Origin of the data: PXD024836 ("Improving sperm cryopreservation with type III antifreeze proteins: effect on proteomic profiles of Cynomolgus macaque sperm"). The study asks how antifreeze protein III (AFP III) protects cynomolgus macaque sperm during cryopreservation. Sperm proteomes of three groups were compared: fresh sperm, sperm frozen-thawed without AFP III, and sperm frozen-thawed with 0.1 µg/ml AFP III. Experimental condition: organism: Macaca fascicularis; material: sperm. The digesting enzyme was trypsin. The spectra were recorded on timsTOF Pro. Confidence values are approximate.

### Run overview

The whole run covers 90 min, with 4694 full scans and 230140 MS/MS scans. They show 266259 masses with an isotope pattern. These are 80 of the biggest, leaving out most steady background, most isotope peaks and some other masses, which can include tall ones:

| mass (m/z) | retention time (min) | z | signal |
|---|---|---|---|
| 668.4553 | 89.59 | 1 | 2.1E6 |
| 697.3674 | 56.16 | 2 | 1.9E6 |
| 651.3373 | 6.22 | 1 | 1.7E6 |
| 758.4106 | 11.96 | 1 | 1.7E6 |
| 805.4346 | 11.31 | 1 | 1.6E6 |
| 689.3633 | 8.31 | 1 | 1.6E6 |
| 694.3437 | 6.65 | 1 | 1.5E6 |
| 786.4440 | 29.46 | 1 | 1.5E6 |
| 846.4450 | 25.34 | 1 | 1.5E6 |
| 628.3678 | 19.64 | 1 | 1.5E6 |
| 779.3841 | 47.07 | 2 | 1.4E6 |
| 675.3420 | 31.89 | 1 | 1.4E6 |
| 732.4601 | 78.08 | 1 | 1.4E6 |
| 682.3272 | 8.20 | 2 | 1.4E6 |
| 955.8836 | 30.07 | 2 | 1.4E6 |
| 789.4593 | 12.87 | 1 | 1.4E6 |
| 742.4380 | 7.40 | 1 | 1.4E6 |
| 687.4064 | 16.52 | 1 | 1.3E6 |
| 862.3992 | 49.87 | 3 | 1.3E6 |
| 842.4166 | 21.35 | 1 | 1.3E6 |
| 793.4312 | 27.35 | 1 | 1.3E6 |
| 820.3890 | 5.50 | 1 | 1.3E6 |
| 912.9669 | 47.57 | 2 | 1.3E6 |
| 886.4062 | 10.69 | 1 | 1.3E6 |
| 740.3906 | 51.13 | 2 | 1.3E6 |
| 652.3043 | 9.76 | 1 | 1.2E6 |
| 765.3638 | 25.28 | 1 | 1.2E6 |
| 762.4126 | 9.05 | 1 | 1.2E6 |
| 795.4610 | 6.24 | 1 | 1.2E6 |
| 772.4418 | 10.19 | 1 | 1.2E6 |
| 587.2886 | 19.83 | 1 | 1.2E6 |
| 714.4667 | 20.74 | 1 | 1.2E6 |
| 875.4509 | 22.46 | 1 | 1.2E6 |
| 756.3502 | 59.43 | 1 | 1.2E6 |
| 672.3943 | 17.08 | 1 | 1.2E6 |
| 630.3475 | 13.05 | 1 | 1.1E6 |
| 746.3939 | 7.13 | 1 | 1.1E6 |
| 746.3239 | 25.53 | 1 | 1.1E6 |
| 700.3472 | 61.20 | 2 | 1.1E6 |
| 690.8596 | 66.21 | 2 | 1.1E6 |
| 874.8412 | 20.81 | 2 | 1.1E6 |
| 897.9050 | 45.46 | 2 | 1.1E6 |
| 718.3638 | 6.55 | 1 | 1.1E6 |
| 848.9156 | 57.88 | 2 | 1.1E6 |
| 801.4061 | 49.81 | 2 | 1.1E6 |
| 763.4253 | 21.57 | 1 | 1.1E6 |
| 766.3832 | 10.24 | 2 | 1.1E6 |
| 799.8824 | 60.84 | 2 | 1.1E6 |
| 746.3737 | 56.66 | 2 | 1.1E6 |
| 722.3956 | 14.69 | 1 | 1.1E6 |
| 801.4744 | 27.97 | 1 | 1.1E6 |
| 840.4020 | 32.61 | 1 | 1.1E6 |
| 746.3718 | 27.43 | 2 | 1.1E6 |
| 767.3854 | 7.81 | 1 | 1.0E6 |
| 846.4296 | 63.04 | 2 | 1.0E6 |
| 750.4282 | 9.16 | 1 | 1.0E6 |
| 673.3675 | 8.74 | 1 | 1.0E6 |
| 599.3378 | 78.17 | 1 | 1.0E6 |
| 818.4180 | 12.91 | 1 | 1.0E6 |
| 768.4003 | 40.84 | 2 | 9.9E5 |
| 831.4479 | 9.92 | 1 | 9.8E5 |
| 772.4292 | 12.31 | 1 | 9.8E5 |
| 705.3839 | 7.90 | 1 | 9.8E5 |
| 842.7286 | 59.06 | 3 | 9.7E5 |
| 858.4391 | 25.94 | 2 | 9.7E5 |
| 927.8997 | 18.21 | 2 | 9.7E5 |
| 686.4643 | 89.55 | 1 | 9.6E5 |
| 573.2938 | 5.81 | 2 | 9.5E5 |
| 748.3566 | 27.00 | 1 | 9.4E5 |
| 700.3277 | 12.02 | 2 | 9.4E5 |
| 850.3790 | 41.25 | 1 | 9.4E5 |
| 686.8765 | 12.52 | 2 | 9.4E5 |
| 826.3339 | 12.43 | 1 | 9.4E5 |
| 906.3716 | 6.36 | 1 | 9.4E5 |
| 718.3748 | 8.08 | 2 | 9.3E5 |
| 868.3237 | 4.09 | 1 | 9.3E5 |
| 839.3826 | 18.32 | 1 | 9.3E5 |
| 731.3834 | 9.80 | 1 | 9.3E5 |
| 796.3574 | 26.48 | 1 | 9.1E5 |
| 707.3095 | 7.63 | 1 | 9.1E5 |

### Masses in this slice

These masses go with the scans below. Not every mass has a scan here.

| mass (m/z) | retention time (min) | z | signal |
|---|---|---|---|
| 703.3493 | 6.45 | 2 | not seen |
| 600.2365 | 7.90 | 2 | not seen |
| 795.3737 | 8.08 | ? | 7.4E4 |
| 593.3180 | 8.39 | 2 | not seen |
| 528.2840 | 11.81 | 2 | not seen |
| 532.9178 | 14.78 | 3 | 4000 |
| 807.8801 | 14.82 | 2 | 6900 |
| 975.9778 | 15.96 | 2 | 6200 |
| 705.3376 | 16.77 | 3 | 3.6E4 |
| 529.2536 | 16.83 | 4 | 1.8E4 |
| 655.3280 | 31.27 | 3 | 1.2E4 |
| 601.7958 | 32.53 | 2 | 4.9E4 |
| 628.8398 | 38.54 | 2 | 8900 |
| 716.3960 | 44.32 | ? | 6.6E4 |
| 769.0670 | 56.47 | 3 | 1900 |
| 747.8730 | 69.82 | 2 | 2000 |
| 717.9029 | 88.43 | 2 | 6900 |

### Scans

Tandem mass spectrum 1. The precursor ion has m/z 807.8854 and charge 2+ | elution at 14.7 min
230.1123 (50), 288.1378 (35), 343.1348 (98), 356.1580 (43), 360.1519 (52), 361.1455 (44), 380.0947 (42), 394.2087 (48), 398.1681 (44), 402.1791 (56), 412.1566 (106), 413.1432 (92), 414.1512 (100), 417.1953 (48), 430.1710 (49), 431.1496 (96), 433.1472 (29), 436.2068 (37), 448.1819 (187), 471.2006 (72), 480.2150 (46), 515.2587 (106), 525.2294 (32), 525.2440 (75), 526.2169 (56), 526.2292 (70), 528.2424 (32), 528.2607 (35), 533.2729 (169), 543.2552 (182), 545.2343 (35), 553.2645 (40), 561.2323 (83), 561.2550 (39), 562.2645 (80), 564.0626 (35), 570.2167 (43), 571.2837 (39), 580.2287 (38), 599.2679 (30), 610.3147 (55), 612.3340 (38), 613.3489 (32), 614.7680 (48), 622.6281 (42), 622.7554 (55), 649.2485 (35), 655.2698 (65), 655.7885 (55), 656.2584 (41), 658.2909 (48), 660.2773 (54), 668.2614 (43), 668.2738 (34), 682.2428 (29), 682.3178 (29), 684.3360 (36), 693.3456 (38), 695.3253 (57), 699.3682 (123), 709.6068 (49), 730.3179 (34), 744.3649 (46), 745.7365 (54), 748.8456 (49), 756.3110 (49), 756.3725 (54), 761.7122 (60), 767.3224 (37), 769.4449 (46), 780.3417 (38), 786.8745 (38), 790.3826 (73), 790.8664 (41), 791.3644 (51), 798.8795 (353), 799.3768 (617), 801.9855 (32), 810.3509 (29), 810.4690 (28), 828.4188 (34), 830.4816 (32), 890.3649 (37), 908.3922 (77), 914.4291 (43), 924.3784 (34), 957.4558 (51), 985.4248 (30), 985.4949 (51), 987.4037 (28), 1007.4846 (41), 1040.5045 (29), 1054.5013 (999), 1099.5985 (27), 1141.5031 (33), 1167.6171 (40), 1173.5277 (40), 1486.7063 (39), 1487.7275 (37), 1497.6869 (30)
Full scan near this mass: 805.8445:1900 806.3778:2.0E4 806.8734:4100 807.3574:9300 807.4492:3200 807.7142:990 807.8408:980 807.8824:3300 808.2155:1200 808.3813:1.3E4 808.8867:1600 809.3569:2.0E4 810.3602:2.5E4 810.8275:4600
Putative peptide: QTMSLPEESHSQIK
Confidence: 0.99
Peak annotations:
mz,ion
1054.5013,y9
799.3768,parent-17(2+)
798.8795,parent-18(2+)
448.1819,b4
543.2552,b5-18
533.2729,a5
699.3682,y6
343.1348,b3-18
431.1496,b4-17
957.4558,y8
230.1123,b2
430.1710,b4-18
361.1455,b3
1167.6171,y10
561.2550,b5
1486.7063,y13
612.3340,y5
580.2287,int. PEESH
693.3456,y12(2+)
684.3360,y12-18(2+)
828.4188,y7
985.4248,b9-18

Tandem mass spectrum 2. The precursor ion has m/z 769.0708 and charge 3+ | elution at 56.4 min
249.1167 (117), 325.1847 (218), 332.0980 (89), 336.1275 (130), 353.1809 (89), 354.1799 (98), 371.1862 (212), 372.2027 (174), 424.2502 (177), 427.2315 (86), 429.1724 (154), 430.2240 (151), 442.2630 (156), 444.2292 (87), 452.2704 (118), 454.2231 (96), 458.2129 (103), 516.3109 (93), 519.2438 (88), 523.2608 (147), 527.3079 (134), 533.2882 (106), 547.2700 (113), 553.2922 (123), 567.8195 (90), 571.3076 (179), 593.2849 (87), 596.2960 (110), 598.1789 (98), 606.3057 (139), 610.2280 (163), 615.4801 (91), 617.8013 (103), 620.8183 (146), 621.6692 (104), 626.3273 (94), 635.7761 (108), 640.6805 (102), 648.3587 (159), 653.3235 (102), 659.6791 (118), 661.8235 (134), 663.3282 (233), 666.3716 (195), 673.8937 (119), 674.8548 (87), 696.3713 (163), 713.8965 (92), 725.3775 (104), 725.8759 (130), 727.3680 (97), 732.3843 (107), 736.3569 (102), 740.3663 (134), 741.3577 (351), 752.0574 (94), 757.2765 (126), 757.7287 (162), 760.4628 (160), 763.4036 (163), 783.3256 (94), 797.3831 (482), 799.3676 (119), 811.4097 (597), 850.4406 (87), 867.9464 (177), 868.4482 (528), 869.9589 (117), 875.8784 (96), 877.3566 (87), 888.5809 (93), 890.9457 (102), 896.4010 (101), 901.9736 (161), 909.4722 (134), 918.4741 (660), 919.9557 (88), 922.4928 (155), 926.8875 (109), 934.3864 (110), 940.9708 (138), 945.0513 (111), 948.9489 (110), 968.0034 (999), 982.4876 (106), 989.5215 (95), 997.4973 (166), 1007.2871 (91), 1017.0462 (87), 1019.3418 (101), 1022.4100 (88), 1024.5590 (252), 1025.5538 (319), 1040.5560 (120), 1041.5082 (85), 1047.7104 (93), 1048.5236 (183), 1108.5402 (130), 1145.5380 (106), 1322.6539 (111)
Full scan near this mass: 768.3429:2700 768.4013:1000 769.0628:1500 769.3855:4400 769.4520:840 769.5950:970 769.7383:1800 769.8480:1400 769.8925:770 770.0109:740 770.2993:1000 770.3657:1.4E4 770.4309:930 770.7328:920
Putative peptide: EQIVTLGNKPVETVGFDSLMK
Confidence: 0.99
Peak annotations:
mz,ion
968.0034,y18(2+)
918.4741,y17(2+)
811.4097,y15(2+)
797.3831,y7
1024.5590,y19(2+)
371.1862,b3
666.3716,b6-18
571.3076,b5
867.9464,y16(2+)
997.4973,y9
696.3713,b13-18(2+)
763.4036,parent-17(3+)
442.2630,int. QIVT
661.8235,y12(2+)
740.3663,y6
909.4722,y17-18(2+)
1108.5402,y10-18
725.8759,y13(2+)
553.2922,b5-18
1322.6539,y12
653.3235,y12-17(2+)
353.1809,b3-18
593.2849,y5

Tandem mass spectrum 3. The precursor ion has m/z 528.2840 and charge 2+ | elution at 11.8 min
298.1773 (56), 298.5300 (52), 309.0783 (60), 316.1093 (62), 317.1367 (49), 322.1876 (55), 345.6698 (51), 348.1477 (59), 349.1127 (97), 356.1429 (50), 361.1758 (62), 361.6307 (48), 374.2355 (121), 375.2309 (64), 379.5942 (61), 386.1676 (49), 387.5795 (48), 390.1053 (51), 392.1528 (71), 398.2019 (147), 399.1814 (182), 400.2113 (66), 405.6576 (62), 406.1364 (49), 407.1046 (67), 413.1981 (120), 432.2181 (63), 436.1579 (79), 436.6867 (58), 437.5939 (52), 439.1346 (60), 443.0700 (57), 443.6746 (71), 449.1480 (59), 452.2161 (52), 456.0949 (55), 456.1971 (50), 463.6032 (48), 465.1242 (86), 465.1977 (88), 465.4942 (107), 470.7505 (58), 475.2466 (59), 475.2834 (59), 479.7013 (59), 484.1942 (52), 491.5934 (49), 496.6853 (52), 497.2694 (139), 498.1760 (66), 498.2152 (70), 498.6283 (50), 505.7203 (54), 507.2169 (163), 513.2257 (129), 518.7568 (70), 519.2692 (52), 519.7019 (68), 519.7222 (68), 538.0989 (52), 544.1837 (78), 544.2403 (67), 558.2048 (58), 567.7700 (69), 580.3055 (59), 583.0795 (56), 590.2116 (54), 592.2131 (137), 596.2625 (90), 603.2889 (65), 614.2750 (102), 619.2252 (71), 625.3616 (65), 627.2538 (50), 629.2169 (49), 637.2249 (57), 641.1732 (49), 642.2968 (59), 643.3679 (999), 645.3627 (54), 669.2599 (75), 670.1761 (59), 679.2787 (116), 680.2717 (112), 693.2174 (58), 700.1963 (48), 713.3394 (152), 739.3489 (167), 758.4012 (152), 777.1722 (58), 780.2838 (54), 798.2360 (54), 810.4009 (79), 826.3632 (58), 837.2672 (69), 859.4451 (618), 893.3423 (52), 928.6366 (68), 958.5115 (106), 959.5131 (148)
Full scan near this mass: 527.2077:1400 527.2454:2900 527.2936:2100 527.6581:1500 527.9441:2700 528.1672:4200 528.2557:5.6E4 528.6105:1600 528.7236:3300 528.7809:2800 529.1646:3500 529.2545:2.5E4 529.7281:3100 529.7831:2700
Putative peptide: PVTDPATGAVK
Confidence: 0.99
Peak annotations:
mz,ion
643.3679,y7
859.4451,y9
739.3489,b8
758.4012,y8
398.2019,int. PATGA
497.2694,int. PATGAV
374.2355,y4
413.1981,b4
958.5115,y10
810.4009,b9
625.3616,y7-18
475.2834,y5
470.7505,y10-18(2+)
298.1773,b3
322.1876,y7(2+)

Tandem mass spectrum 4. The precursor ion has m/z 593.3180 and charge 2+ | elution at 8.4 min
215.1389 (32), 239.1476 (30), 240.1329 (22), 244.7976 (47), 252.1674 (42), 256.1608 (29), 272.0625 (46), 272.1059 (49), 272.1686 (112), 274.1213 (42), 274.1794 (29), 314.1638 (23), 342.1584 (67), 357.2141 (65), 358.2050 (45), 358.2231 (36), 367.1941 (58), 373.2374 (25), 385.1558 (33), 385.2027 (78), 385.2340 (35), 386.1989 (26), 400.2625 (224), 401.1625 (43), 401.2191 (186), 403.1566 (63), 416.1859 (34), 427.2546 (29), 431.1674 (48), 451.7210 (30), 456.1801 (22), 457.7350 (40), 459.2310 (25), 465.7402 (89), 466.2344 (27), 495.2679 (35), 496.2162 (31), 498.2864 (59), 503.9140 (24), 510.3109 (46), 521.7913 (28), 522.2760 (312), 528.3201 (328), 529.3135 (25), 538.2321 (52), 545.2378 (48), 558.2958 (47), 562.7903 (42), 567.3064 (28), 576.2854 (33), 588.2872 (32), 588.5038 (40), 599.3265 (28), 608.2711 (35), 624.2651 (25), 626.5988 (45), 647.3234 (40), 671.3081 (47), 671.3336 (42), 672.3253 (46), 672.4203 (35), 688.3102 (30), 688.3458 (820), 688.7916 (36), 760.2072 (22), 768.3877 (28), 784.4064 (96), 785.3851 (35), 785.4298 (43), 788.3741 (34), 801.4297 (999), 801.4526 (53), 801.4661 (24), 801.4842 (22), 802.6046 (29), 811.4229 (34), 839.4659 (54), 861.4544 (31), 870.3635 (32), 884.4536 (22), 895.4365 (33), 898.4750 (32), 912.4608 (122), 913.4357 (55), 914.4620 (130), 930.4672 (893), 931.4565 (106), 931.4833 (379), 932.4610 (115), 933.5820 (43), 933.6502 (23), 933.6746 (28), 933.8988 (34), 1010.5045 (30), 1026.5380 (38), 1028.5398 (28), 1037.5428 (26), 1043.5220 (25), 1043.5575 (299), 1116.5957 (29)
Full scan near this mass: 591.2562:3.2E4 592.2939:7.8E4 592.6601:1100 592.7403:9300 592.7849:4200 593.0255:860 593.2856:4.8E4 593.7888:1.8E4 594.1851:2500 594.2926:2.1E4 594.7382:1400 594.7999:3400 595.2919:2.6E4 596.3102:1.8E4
Putative peptide: AALELC[Carbamidomethyl]QKPR
Confidence: 0.99
Peak annotations:
mz,ion
801.4297,y6
930.4672,y7
688.3458,y5
528.3201,y4
522.2760,y8(2+)
1043.5575,y8
400.2625,y3
401.2191,y6(2+)
914.4620,b8
912.4608,y7-18
272.1686,y2
784.4064,y6-17
465.7402,y7(2+)
385.2027,b4
403.1566,int. ELC[Carbamidomethyl]
498.2864,b5
367.1941,b4-18
913.4357,y7-17
510.3109,y4-18
274.1213,int. LC[Carbamidomethyl]
457.7350,b8(2+)
1026.5380,y8-17
256.1608,b3

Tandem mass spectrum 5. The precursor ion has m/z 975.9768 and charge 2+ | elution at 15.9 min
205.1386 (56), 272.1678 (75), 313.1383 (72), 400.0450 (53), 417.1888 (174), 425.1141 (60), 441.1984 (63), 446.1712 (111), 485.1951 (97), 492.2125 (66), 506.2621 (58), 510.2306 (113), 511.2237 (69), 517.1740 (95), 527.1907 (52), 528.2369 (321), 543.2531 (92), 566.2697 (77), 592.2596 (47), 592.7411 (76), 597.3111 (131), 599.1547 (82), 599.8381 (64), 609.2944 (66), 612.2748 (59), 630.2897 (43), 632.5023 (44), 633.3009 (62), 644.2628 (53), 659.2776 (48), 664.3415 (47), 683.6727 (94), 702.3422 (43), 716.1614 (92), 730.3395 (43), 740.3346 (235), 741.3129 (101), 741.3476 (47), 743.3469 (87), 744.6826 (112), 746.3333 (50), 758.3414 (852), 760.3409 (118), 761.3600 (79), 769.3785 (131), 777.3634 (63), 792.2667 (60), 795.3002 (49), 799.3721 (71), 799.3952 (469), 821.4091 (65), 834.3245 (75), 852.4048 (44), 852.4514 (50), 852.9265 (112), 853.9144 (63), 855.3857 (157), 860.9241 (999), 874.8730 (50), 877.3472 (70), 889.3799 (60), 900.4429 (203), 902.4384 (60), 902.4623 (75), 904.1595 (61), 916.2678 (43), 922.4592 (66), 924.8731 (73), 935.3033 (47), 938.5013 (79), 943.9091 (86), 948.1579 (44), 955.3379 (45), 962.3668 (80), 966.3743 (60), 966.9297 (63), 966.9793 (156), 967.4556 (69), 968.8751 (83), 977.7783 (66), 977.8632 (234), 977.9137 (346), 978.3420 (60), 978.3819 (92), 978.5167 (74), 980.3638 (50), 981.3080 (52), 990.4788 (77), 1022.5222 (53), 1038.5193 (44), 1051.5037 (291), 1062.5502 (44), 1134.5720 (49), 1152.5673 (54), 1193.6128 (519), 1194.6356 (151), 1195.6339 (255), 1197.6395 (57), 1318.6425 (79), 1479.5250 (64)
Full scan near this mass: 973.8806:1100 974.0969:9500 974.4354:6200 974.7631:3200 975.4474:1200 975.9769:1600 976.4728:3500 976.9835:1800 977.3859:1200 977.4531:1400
Putative peptide: VMPSQSQPPVTPSQSQPR
Confidence: 0.90
Peak annotations:
mz,ion
860.9241,y16(2+)
758.3414,b7
1193.6128,y11
799.3952,y7
528.2369,int. PSQSQ
1051.5037,b10
740.3346,b7-18
900.4429,y8
855.3857,b8
966.9793,parent-18(2+)
597.3111,y11(2+)
741.3129,b7-17
543.2531,b5
1318.6425,b13-18
272.1678,y2
967.4556,parent-17(2+)
612.2748,b6-18
1152.5673,b11
852.4048,y16-17(2+)
630.2897,b6
702.3422,y6

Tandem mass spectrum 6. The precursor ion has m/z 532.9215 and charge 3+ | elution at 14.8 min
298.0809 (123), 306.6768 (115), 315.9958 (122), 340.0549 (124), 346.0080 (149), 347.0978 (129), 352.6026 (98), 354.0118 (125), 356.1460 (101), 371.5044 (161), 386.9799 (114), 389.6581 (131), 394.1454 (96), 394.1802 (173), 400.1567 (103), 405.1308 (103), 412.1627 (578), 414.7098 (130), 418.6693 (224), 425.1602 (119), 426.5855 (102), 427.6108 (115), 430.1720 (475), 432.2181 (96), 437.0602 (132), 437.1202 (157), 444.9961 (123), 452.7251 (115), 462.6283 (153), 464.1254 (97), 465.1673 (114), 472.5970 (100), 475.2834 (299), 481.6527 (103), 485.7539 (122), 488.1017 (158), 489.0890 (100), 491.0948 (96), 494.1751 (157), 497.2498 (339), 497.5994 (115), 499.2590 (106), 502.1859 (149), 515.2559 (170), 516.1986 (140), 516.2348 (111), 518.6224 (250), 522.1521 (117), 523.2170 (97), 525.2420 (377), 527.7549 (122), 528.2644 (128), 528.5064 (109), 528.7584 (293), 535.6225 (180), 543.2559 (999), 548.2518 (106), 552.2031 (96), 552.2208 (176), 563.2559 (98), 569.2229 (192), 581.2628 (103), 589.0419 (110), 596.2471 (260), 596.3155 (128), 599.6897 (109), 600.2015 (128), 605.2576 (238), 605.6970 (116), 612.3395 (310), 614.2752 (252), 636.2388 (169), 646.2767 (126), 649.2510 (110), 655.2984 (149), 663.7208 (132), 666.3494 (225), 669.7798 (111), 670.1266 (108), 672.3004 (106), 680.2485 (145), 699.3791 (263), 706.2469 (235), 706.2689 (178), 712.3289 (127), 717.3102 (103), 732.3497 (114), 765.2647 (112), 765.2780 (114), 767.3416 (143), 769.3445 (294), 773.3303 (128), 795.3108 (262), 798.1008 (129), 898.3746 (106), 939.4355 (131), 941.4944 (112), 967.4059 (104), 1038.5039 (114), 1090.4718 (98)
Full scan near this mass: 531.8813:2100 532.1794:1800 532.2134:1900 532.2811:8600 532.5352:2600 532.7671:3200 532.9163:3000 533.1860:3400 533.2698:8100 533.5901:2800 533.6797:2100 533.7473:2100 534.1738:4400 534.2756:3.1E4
Compared with scan 1, the neutral mass is about 18.01 Da lighter. The peaks in common include that scan's y5 and y6. Shifted by that mass: that scan's b4 to 430.1720.
Putative peptide: QT[Dehydrated]MSLPEESHSQIK
Confidence: 0.55
Not ruled out: QTMS[Dehydrated]LPEESHSQIK (confidence 0.35)
Too few site-determining ions to place the modification firmly.
Peak annotations (best match):
mz,ion
543.2559,b5
412.1627,b4-18
430.1720,b4
525.2420,b5-18
612.3395,y5
475.2834,y4
769.3445,b7
699.3791,y6
596.2471,b11-18(2+)
605.2576,b11(2+)
515.2559,a5
939.4355,y8-18
414.7098,y7(2+)
527.7549,y9(2+)
306.6768,y5(2+)
967.4059,b9-18
717.3102,b13-17(2+)

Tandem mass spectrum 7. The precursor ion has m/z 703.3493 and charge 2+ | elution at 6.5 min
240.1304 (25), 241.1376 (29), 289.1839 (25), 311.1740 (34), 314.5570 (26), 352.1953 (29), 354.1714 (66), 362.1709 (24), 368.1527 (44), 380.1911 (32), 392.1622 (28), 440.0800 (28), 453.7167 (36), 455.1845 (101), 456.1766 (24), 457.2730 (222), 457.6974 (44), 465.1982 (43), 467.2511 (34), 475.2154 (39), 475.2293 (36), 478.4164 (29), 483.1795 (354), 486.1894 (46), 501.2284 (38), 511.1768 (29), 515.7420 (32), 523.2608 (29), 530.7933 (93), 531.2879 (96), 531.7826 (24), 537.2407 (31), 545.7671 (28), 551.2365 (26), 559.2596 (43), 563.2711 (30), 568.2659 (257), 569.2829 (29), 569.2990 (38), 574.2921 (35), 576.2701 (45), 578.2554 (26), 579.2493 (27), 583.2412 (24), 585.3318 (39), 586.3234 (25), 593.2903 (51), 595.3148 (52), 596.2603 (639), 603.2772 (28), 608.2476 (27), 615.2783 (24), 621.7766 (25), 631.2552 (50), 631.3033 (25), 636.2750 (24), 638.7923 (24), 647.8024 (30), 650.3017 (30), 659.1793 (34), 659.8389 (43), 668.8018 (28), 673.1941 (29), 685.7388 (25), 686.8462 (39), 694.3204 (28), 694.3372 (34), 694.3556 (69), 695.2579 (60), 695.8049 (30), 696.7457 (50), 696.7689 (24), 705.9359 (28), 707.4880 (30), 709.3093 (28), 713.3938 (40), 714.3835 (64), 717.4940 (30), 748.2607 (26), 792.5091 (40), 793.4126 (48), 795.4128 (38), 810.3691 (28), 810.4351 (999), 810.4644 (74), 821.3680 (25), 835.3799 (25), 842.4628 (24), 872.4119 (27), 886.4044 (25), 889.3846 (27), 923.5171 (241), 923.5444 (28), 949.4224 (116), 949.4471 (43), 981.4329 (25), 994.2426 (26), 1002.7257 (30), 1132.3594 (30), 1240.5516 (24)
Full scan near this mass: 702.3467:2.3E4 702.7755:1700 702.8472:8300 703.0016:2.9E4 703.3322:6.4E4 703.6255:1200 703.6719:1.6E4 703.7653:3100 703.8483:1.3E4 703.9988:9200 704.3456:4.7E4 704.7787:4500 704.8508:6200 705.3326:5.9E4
Putative peptide: SEEHLPQQPAAAK
Confidence: 0.99
Peak annotations:
mz,ion
810.4351,y8
596.2603,b5
483.1795,b4
568.2659,a5
457.2730,y5
455.1845,a4
530.7933,y10(2+)
694.3556,parent-18(2+)
354.1714,int. PQQ
595.3148,y11(2+)
793.4126,y8-17
949.4471,b8
559.2596,b10(2+)
659.8389,y12(2+)
713.3938,y7
585.3318,y6
475.2293,b8(2+)
380.1911,int. EHL
923.5444,y9
578.2554,b5-18
289.1839,y3
586.3234,y11-18(2+)
821.3680,b7
240.1304,int. PAA
621.7766,b12-17(2+)

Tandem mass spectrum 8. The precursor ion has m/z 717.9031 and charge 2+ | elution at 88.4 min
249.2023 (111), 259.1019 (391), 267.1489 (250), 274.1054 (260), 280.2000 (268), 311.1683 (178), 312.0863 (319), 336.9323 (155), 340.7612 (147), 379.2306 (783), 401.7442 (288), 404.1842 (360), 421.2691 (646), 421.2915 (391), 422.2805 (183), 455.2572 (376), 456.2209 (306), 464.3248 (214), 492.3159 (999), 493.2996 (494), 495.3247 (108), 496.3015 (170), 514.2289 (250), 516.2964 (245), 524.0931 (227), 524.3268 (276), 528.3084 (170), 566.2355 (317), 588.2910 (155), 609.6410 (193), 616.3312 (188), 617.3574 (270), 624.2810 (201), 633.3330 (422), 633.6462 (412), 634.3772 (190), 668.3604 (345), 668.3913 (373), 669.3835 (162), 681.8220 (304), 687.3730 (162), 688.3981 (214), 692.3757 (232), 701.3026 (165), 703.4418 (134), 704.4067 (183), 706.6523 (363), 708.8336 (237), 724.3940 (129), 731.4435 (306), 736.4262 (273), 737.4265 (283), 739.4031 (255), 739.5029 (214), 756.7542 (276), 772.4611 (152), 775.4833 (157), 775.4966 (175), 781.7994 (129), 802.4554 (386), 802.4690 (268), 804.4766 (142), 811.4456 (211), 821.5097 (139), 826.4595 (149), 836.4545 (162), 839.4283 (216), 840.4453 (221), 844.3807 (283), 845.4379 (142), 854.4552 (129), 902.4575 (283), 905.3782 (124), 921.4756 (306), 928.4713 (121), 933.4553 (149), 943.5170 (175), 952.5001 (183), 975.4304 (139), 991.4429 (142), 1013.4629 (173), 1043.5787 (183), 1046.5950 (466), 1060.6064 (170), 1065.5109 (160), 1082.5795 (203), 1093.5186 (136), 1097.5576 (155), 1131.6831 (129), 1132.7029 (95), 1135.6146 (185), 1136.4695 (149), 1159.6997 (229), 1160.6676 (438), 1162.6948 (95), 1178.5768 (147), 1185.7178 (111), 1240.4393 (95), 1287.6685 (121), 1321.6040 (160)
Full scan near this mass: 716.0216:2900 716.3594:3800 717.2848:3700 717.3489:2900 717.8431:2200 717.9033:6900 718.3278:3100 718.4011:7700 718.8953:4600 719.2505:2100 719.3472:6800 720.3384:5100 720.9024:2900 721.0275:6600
Putative peptide: APPIIPNVPFLWA
Confidence: 0.50
Peak annotations:
mz,ion
492.3159,b5
379.2306,b4
1046.5950,b10
633.3330,y5
802.4690,b8
1159.6997,b11
943.5170,y8
1131.6831,a11

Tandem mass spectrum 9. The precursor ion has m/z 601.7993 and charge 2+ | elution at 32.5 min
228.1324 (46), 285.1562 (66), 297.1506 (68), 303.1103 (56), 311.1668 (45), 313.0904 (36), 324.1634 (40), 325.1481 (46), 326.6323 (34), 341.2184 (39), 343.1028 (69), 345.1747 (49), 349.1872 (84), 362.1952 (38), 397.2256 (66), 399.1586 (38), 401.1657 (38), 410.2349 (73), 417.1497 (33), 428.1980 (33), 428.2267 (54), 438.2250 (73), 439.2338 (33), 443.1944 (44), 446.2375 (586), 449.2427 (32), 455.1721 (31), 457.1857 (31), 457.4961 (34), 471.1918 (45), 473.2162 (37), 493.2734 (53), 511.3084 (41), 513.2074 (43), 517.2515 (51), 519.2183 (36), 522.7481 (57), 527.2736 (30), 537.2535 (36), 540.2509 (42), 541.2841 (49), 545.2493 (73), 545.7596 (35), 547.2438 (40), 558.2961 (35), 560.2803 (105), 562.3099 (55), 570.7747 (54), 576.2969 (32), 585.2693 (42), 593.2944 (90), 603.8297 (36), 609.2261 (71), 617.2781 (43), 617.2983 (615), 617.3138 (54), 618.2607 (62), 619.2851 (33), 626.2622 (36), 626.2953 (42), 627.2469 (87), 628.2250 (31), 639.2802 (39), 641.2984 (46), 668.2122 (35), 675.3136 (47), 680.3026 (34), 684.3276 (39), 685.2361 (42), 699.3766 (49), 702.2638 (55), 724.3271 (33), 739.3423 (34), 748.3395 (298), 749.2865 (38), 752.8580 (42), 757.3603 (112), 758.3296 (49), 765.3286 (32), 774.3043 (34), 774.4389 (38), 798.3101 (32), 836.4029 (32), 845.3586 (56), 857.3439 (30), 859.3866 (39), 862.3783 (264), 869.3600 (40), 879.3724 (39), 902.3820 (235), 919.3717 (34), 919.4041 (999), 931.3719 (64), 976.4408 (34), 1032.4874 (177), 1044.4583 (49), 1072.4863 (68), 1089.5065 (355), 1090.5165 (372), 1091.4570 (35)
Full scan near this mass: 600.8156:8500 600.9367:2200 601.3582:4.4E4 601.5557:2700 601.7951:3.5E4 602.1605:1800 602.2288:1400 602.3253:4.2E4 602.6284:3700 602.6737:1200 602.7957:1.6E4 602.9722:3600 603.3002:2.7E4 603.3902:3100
Putative peptide: IGLGNMGNPMAK
Confidence: 0.99
Peak annotations:
mz,ion
919.4041,y9
617.2983,y6
446.2375,y4
1090.5165,y11 13C
1089.5065,y11
748.3395,y7
862.3783,y8
902.3820,y9-17
1032.4874,y10
757.3603,b8
560.2803,y5
349.1872,y3
1072.4863,y11-17
303.1103,int. GNM
845.3586,y8-17
428.2267,y4-18
228.1324,int. GLG
626.2953,b7-17
341.2184,b4
739.3423,b8-18
417.1497,int. NMGN
836.4029,b9-18

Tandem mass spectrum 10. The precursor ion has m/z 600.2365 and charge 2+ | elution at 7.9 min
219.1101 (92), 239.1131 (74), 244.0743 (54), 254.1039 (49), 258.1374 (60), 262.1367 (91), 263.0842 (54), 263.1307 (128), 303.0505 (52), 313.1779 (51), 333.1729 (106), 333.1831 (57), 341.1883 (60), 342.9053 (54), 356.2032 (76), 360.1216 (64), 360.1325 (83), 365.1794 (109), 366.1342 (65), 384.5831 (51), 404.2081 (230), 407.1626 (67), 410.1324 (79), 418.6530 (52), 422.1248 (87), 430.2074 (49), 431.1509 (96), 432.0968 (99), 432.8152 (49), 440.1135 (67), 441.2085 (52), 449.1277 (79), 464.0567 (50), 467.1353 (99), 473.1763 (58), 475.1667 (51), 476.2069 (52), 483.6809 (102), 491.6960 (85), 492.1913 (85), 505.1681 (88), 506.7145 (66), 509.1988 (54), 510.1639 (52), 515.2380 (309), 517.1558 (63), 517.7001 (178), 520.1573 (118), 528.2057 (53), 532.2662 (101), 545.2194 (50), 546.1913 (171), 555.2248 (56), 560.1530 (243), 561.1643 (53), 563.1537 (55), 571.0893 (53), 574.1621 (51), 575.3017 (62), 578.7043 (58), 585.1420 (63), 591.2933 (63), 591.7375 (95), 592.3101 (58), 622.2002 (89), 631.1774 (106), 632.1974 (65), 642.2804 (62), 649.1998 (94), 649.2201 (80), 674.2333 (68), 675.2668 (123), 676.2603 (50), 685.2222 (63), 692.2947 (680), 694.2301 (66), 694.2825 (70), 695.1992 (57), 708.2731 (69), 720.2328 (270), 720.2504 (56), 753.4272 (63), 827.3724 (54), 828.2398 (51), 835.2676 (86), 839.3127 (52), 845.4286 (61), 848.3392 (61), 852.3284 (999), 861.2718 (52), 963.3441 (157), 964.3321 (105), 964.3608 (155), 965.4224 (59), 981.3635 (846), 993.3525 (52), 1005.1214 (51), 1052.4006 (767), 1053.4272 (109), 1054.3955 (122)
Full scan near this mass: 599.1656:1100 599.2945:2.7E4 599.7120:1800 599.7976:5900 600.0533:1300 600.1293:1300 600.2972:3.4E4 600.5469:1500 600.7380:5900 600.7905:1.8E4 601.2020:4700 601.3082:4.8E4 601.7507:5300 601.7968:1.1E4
Putative peptide: FAEC[Carbamidomethyl]C[Carbamidomethyl]QAADK
Confidence: 0.99
Peak annotations:
mz,ion
852.3284,y7
981.3635,y8
1052.4006,y9
692.2947,y6
515.2380,y5-17
404.2081,y4
517.7001,y9-18(2+)
675.2668,y6-17
520.1573,int. C[Carbamidomethyl]C[Carbamidomethyl]QA
333.1729,y3
964.3321,y8-17
532.2662,y5
219.1101,b2
262.1367,y2

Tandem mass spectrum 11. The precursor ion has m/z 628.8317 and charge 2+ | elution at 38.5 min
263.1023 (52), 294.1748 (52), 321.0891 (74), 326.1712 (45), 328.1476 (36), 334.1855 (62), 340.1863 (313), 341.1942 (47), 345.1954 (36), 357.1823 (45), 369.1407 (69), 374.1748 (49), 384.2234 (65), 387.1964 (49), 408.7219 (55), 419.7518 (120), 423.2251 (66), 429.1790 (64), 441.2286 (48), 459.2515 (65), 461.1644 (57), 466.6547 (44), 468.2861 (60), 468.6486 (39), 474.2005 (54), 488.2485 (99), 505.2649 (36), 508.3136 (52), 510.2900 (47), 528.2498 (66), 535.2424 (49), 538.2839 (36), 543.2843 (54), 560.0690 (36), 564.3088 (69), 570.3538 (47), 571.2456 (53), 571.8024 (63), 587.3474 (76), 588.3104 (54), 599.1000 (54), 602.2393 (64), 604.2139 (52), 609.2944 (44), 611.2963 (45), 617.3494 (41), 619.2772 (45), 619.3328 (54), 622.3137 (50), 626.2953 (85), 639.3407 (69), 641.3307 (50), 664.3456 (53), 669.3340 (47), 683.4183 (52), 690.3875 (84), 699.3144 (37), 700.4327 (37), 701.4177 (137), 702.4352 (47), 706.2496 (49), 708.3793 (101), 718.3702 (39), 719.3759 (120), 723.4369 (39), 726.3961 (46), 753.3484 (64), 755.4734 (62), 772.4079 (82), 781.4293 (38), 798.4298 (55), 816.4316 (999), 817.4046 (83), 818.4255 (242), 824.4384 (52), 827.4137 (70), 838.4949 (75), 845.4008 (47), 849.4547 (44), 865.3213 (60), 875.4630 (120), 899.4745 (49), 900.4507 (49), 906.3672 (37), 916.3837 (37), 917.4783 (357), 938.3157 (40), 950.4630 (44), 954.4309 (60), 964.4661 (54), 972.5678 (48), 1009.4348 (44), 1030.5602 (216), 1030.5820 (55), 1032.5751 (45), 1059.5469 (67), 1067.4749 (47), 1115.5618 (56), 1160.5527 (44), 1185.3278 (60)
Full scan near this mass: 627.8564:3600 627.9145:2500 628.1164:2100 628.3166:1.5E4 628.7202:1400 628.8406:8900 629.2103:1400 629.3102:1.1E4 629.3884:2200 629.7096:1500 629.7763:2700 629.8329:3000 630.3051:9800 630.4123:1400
Putative peptide: PELTPTAIMAGR
Confidence: 0.65
Peak annotations:
mz,ion
816.4316,y8
917.4783,y9
340.1863,b3
719.3759,y7
639.3407,b6
423.2251,b4-18
459.2515,y9(2+)
571.8024,y11-17(2+)
1030.5820,y10
408.7219,y8(2+)
798.4298,y8-18
900.4507,y9-17
899.4745,y9-18
441.2286,b4
510.2900,a5
538.2839,b5

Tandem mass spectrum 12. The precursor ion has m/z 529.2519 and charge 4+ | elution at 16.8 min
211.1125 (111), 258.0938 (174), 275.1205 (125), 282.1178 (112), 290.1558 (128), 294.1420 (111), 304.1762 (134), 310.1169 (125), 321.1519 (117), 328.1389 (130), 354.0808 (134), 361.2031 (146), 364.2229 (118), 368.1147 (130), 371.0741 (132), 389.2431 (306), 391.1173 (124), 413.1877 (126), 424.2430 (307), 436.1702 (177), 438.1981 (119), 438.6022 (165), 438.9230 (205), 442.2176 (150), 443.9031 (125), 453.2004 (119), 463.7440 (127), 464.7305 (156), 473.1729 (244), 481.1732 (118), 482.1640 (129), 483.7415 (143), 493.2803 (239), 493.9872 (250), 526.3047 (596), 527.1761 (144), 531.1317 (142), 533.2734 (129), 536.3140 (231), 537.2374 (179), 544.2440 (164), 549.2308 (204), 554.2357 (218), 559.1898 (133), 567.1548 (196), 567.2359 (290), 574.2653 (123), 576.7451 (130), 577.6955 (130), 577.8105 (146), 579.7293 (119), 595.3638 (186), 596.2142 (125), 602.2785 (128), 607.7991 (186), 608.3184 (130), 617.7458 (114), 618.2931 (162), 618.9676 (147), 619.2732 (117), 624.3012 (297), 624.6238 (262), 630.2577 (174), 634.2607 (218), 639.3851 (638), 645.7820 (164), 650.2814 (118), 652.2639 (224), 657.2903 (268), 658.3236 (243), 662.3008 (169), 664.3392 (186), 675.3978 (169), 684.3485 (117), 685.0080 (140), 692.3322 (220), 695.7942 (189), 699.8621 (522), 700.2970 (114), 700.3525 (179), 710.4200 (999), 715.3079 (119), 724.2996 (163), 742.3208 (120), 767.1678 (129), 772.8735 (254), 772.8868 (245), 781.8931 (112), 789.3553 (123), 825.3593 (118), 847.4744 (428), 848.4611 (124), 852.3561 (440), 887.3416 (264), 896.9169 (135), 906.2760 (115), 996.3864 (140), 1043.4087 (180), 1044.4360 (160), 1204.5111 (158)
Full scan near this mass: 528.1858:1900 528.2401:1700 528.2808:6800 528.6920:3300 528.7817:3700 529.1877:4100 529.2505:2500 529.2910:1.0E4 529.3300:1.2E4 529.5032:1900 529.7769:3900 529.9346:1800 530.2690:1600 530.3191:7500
Putative peptide: SGVGDHYALDDHHALHLTR
Confidence: 0.99
Peak annotations:
mz,ion
710.4200,y6
639.3851,y5
526.3047,y4
699.8621,y12(2+)
847.4744,y7
424.2430,y7(2+)
389.2431,y3
624.3012,y16(3+)
772.8868,y13-17(2+)
473.1729,int. GDHY
634.2607,b12(2+)
607.7991,y10(2+)
664.3392,y11(2+)
368.1147,int. DDH

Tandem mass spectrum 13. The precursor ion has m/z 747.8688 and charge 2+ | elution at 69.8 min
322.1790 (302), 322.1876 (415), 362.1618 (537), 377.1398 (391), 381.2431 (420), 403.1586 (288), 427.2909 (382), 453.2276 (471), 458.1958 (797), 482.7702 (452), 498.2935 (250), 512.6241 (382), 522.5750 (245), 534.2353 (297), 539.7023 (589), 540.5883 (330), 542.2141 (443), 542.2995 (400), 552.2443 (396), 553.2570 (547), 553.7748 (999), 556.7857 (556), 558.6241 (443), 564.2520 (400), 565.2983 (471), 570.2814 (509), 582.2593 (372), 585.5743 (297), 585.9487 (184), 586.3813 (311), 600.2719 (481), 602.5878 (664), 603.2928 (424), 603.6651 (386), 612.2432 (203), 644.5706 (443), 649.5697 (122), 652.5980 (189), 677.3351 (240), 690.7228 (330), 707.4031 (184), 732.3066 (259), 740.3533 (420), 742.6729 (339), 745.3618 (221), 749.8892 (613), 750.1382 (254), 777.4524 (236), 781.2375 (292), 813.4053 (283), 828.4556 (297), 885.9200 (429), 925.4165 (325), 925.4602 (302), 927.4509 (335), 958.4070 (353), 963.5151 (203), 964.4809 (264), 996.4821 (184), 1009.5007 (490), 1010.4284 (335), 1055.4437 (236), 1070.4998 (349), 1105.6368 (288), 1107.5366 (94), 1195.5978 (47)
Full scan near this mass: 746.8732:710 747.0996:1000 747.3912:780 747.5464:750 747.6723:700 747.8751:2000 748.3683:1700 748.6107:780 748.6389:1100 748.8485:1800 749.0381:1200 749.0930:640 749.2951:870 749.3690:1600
Putative peptide: EAVAQAMVLEMFR
Confidence: 0.99
Peak annotations:
mz,ion
553.7748,y9-18(2+)
553.2570,b6-17
570.2814,b6
453.2276,y3
322.1876,y2
564.2520,y4-18
582.2593,y4
925.4602,y7
677.3351,y5-18
996.4821,y8
1107.5366,y9-17
1195.5978,y10

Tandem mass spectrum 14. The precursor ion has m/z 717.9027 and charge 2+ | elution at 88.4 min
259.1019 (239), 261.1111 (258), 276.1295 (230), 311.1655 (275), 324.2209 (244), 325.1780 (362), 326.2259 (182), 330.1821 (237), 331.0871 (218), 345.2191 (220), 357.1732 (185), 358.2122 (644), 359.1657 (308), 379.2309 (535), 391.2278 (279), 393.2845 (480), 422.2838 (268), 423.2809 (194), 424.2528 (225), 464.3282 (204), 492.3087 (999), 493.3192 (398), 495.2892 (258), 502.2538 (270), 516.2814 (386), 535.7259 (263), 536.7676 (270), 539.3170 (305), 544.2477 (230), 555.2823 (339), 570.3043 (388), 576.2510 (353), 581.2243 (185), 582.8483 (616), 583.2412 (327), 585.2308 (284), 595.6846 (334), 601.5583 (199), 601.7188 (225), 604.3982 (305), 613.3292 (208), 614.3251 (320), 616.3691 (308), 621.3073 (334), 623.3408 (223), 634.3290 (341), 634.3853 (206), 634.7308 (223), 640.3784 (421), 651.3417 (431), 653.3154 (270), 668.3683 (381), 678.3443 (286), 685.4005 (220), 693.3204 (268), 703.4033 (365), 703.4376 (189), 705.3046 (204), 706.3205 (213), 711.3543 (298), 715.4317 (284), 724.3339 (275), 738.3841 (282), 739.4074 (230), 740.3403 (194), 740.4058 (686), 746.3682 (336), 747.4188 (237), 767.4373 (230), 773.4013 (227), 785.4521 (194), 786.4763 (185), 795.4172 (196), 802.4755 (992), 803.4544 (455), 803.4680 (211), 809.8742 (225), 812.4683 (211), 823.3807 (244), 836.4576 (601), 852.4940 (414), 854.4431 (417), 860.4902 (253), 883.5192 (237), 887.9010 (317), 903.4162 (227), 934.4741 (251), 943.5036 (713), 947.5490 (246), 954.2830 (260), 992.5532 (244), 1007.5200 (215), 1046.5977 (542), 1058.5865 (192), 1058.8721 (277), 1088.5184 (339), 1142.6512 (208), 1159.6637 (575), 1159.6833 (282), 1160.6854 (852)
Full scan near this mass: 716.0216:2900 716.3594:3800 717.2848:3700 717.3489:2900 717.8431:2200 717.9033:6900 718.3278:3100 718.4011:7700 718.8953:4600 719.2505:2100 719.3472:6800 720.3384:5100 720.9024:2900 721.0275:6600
Putative peptide: APPIIPNVPFLWA
Confidence: 0.99
Peak annotations:
mz,ion
492.3087,b5
802.4755,b8
943.5036,y8
1046.5977,b10
379.2309,b4
703.4033,b7
1159.6833,b11
276.1295,y2
685.4005,b7-18
1142.6512,b11-17
785.4521,b8-17

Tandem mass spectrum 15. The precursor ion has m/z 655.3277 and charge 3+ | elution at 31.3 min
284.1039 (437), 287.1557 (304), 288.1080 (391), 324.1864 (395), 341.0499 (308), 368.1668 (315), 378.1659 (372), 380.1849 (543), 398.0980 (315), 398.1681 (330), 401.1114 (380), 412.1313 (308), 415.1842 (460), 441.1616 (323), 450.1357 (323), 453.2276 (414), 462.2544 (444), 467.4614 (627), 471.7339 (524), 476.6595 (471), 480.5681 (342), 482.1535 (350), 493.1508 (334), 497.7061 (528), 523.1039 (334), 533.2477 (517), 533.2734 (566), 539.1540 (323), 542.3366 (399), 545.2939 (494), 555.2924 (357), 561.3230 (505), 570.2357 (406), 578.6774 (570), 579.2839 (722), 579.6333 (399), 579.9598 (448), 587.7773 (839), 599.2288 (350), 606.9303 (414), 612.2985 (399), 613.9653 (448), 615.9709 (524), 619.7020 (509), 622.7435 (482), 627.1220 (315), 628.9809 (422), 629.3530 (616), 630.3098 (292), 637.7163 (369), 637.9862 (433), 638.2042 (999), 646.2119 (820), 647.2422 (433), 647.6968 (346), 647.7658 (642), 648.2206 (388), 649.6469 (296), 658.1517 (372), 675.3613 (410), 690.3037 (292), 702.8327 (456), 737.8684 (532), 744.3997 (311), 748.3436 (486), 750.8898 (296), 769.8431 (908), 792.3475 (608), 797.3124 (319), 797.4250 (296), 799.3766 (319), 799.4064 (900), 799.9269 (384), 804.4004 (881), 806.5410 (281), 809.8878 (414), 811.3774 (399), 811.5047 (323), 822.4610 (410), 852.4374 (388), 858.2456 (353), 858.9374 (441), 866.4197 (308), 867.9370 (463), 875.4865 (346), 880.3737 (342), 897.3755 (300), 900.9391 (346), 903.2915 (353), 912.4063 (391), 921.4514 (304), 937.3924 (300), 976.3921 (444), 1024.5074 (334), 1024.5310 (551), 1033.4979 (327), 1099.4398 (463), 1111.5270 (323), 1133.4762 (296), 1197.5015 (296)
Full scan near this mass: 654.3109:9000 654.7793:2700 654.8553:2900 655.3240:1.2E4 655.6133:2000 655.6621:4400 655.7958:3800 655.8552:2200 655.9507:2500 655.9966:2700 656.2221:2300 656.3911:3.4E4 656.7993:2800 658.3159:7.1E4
Putative peptide: TQHPEIFGLHENVDISK
Confidence: 0.55
Peak annotations:
mz,ion
799.4064,y14(2+)
804.4004,y7
533.2734,y14(3+)
561.3230,y5
867.9370,y15(2+)
462.2544,y4
858.9374,y15-18(2+)
675.3613,y6
900.9391,b16-17(2+)
649.6469,parent-17(3+)
750.8898,y13(2+)

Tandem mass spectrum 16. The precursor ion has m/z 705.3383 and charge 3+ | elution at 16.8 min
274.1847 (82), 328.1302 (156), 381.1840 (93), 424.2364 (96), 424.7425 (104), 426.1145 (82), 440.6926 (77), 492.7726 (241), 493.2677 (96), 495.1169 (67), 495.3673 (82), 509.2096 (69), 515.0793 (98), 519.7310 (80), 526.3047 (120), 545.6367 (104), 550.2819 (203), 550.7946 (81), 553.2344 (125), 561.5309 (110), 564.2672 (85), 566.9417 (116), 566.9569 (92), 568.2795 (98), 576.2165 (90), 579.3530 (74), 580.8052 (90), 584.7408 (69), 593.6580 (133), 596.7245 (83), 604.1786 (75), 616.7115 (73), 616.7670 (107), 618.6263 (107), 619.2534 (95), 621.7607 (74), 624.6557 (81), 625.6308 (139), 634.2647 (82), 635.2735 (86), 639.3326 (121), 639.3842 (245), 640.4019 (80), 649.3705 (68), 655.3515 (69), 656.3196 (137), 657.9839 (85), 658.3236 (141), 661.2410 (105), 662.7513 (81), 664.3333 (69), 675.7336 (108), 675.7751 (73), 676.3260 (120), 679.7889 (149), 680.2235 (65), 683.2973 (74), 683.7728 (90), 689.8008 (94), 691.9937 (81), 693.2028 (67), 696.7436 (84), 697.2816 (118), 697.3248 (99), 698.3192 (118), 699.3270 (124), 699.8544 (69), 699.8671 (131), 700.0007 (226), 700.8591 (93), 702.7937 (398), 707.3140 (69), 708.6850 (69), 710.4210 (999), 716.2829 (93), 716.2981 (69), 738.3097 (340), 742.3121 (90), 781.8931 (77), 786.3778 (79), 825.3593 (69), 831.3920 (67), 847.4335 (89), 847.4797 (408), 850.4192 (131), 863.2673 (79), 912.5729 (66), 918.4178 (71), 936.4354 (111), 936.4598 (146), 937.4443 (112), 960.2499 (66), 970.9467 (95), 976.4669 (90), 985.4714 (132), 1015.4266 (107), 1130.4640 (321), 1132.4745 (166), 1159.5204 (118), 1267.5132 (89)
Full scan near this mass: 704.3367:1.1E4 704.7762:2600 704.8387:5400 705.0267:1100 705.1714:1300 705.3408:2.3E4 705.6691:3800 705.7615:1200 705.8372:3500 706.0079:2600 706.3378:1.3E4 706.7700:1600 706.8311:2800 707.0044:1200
Same neutral mass as scan 12, at another charge and at about the same time. Shared peaks include scan 12's b12(2+), y4, y5, y6, y7, y7(2+), y11(2+) and y12(2+).
Putative peptide: SGVGDHYALDDHHALHLTR
Confidence: 0.99
Peak annotations:
mz,ion
710.4210,y6
847.4797,y7
702.7937,b13(2+)
738.3097,b14(2+)
1130.4640,b11
639.3842,y5
492.7726,y8(2+)
550.2819,y9(2+)
985.4714,y17(2+)
699.8671,y12(2+)
553.2344,b6
699.3270,parent-18(3+)
526.3047,y4
676.3260,y18(3+)
1015.4266,b10
424.2364,y7(2+)
976.4669,y17-18(2+)
1267.5132,b12
634.2647,b12(2+)
664.3333,y11(2+)
716.2981,b7

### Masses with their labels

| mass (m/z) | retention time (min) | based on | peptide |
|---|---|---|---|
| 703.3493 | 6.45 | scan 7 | SEEHLPQQPAAAK |
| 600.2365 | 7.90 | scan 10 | FAEC[Carbamidomethyl]C[Carbamidomethyl]QAADK |
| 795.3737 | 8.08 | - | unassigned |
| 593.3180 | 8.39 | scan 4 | AALELC[Carbamidomethyl]QKPR |
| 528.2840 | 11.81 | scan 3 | PVTDPATGAVK |
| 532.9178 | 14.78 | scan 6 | QT[Dehydrated]MSLPEESHSQIK (site uncertain) |
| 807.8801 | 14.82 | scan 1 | QTMSLPEESHSQIK |
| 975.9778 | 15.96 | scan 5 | VMPSQSQPPVTPSQSQPR |
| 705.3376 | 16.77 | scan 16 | SGVGDHYALDDHHALHLTR |
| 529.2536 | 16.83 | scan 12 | SGVGDHYALDDHHALHLTR |
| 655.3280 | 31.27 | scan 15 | TQHPEIFGLHENVDISK (uncertain) |
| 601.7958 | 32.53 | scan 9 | IGLGNMGNPMAK |
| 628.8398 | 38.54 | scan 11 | PELTPTAIMAGR (uncertain) |
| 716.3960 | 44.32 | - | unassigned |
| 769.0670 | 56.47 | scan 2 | EQIVTLGNKPVETVGFDSLMK |
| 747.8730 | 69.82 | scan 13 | EAVAQAMVLEMFR |
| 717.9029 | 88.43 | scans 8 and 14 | APPIIPNVPFLWA |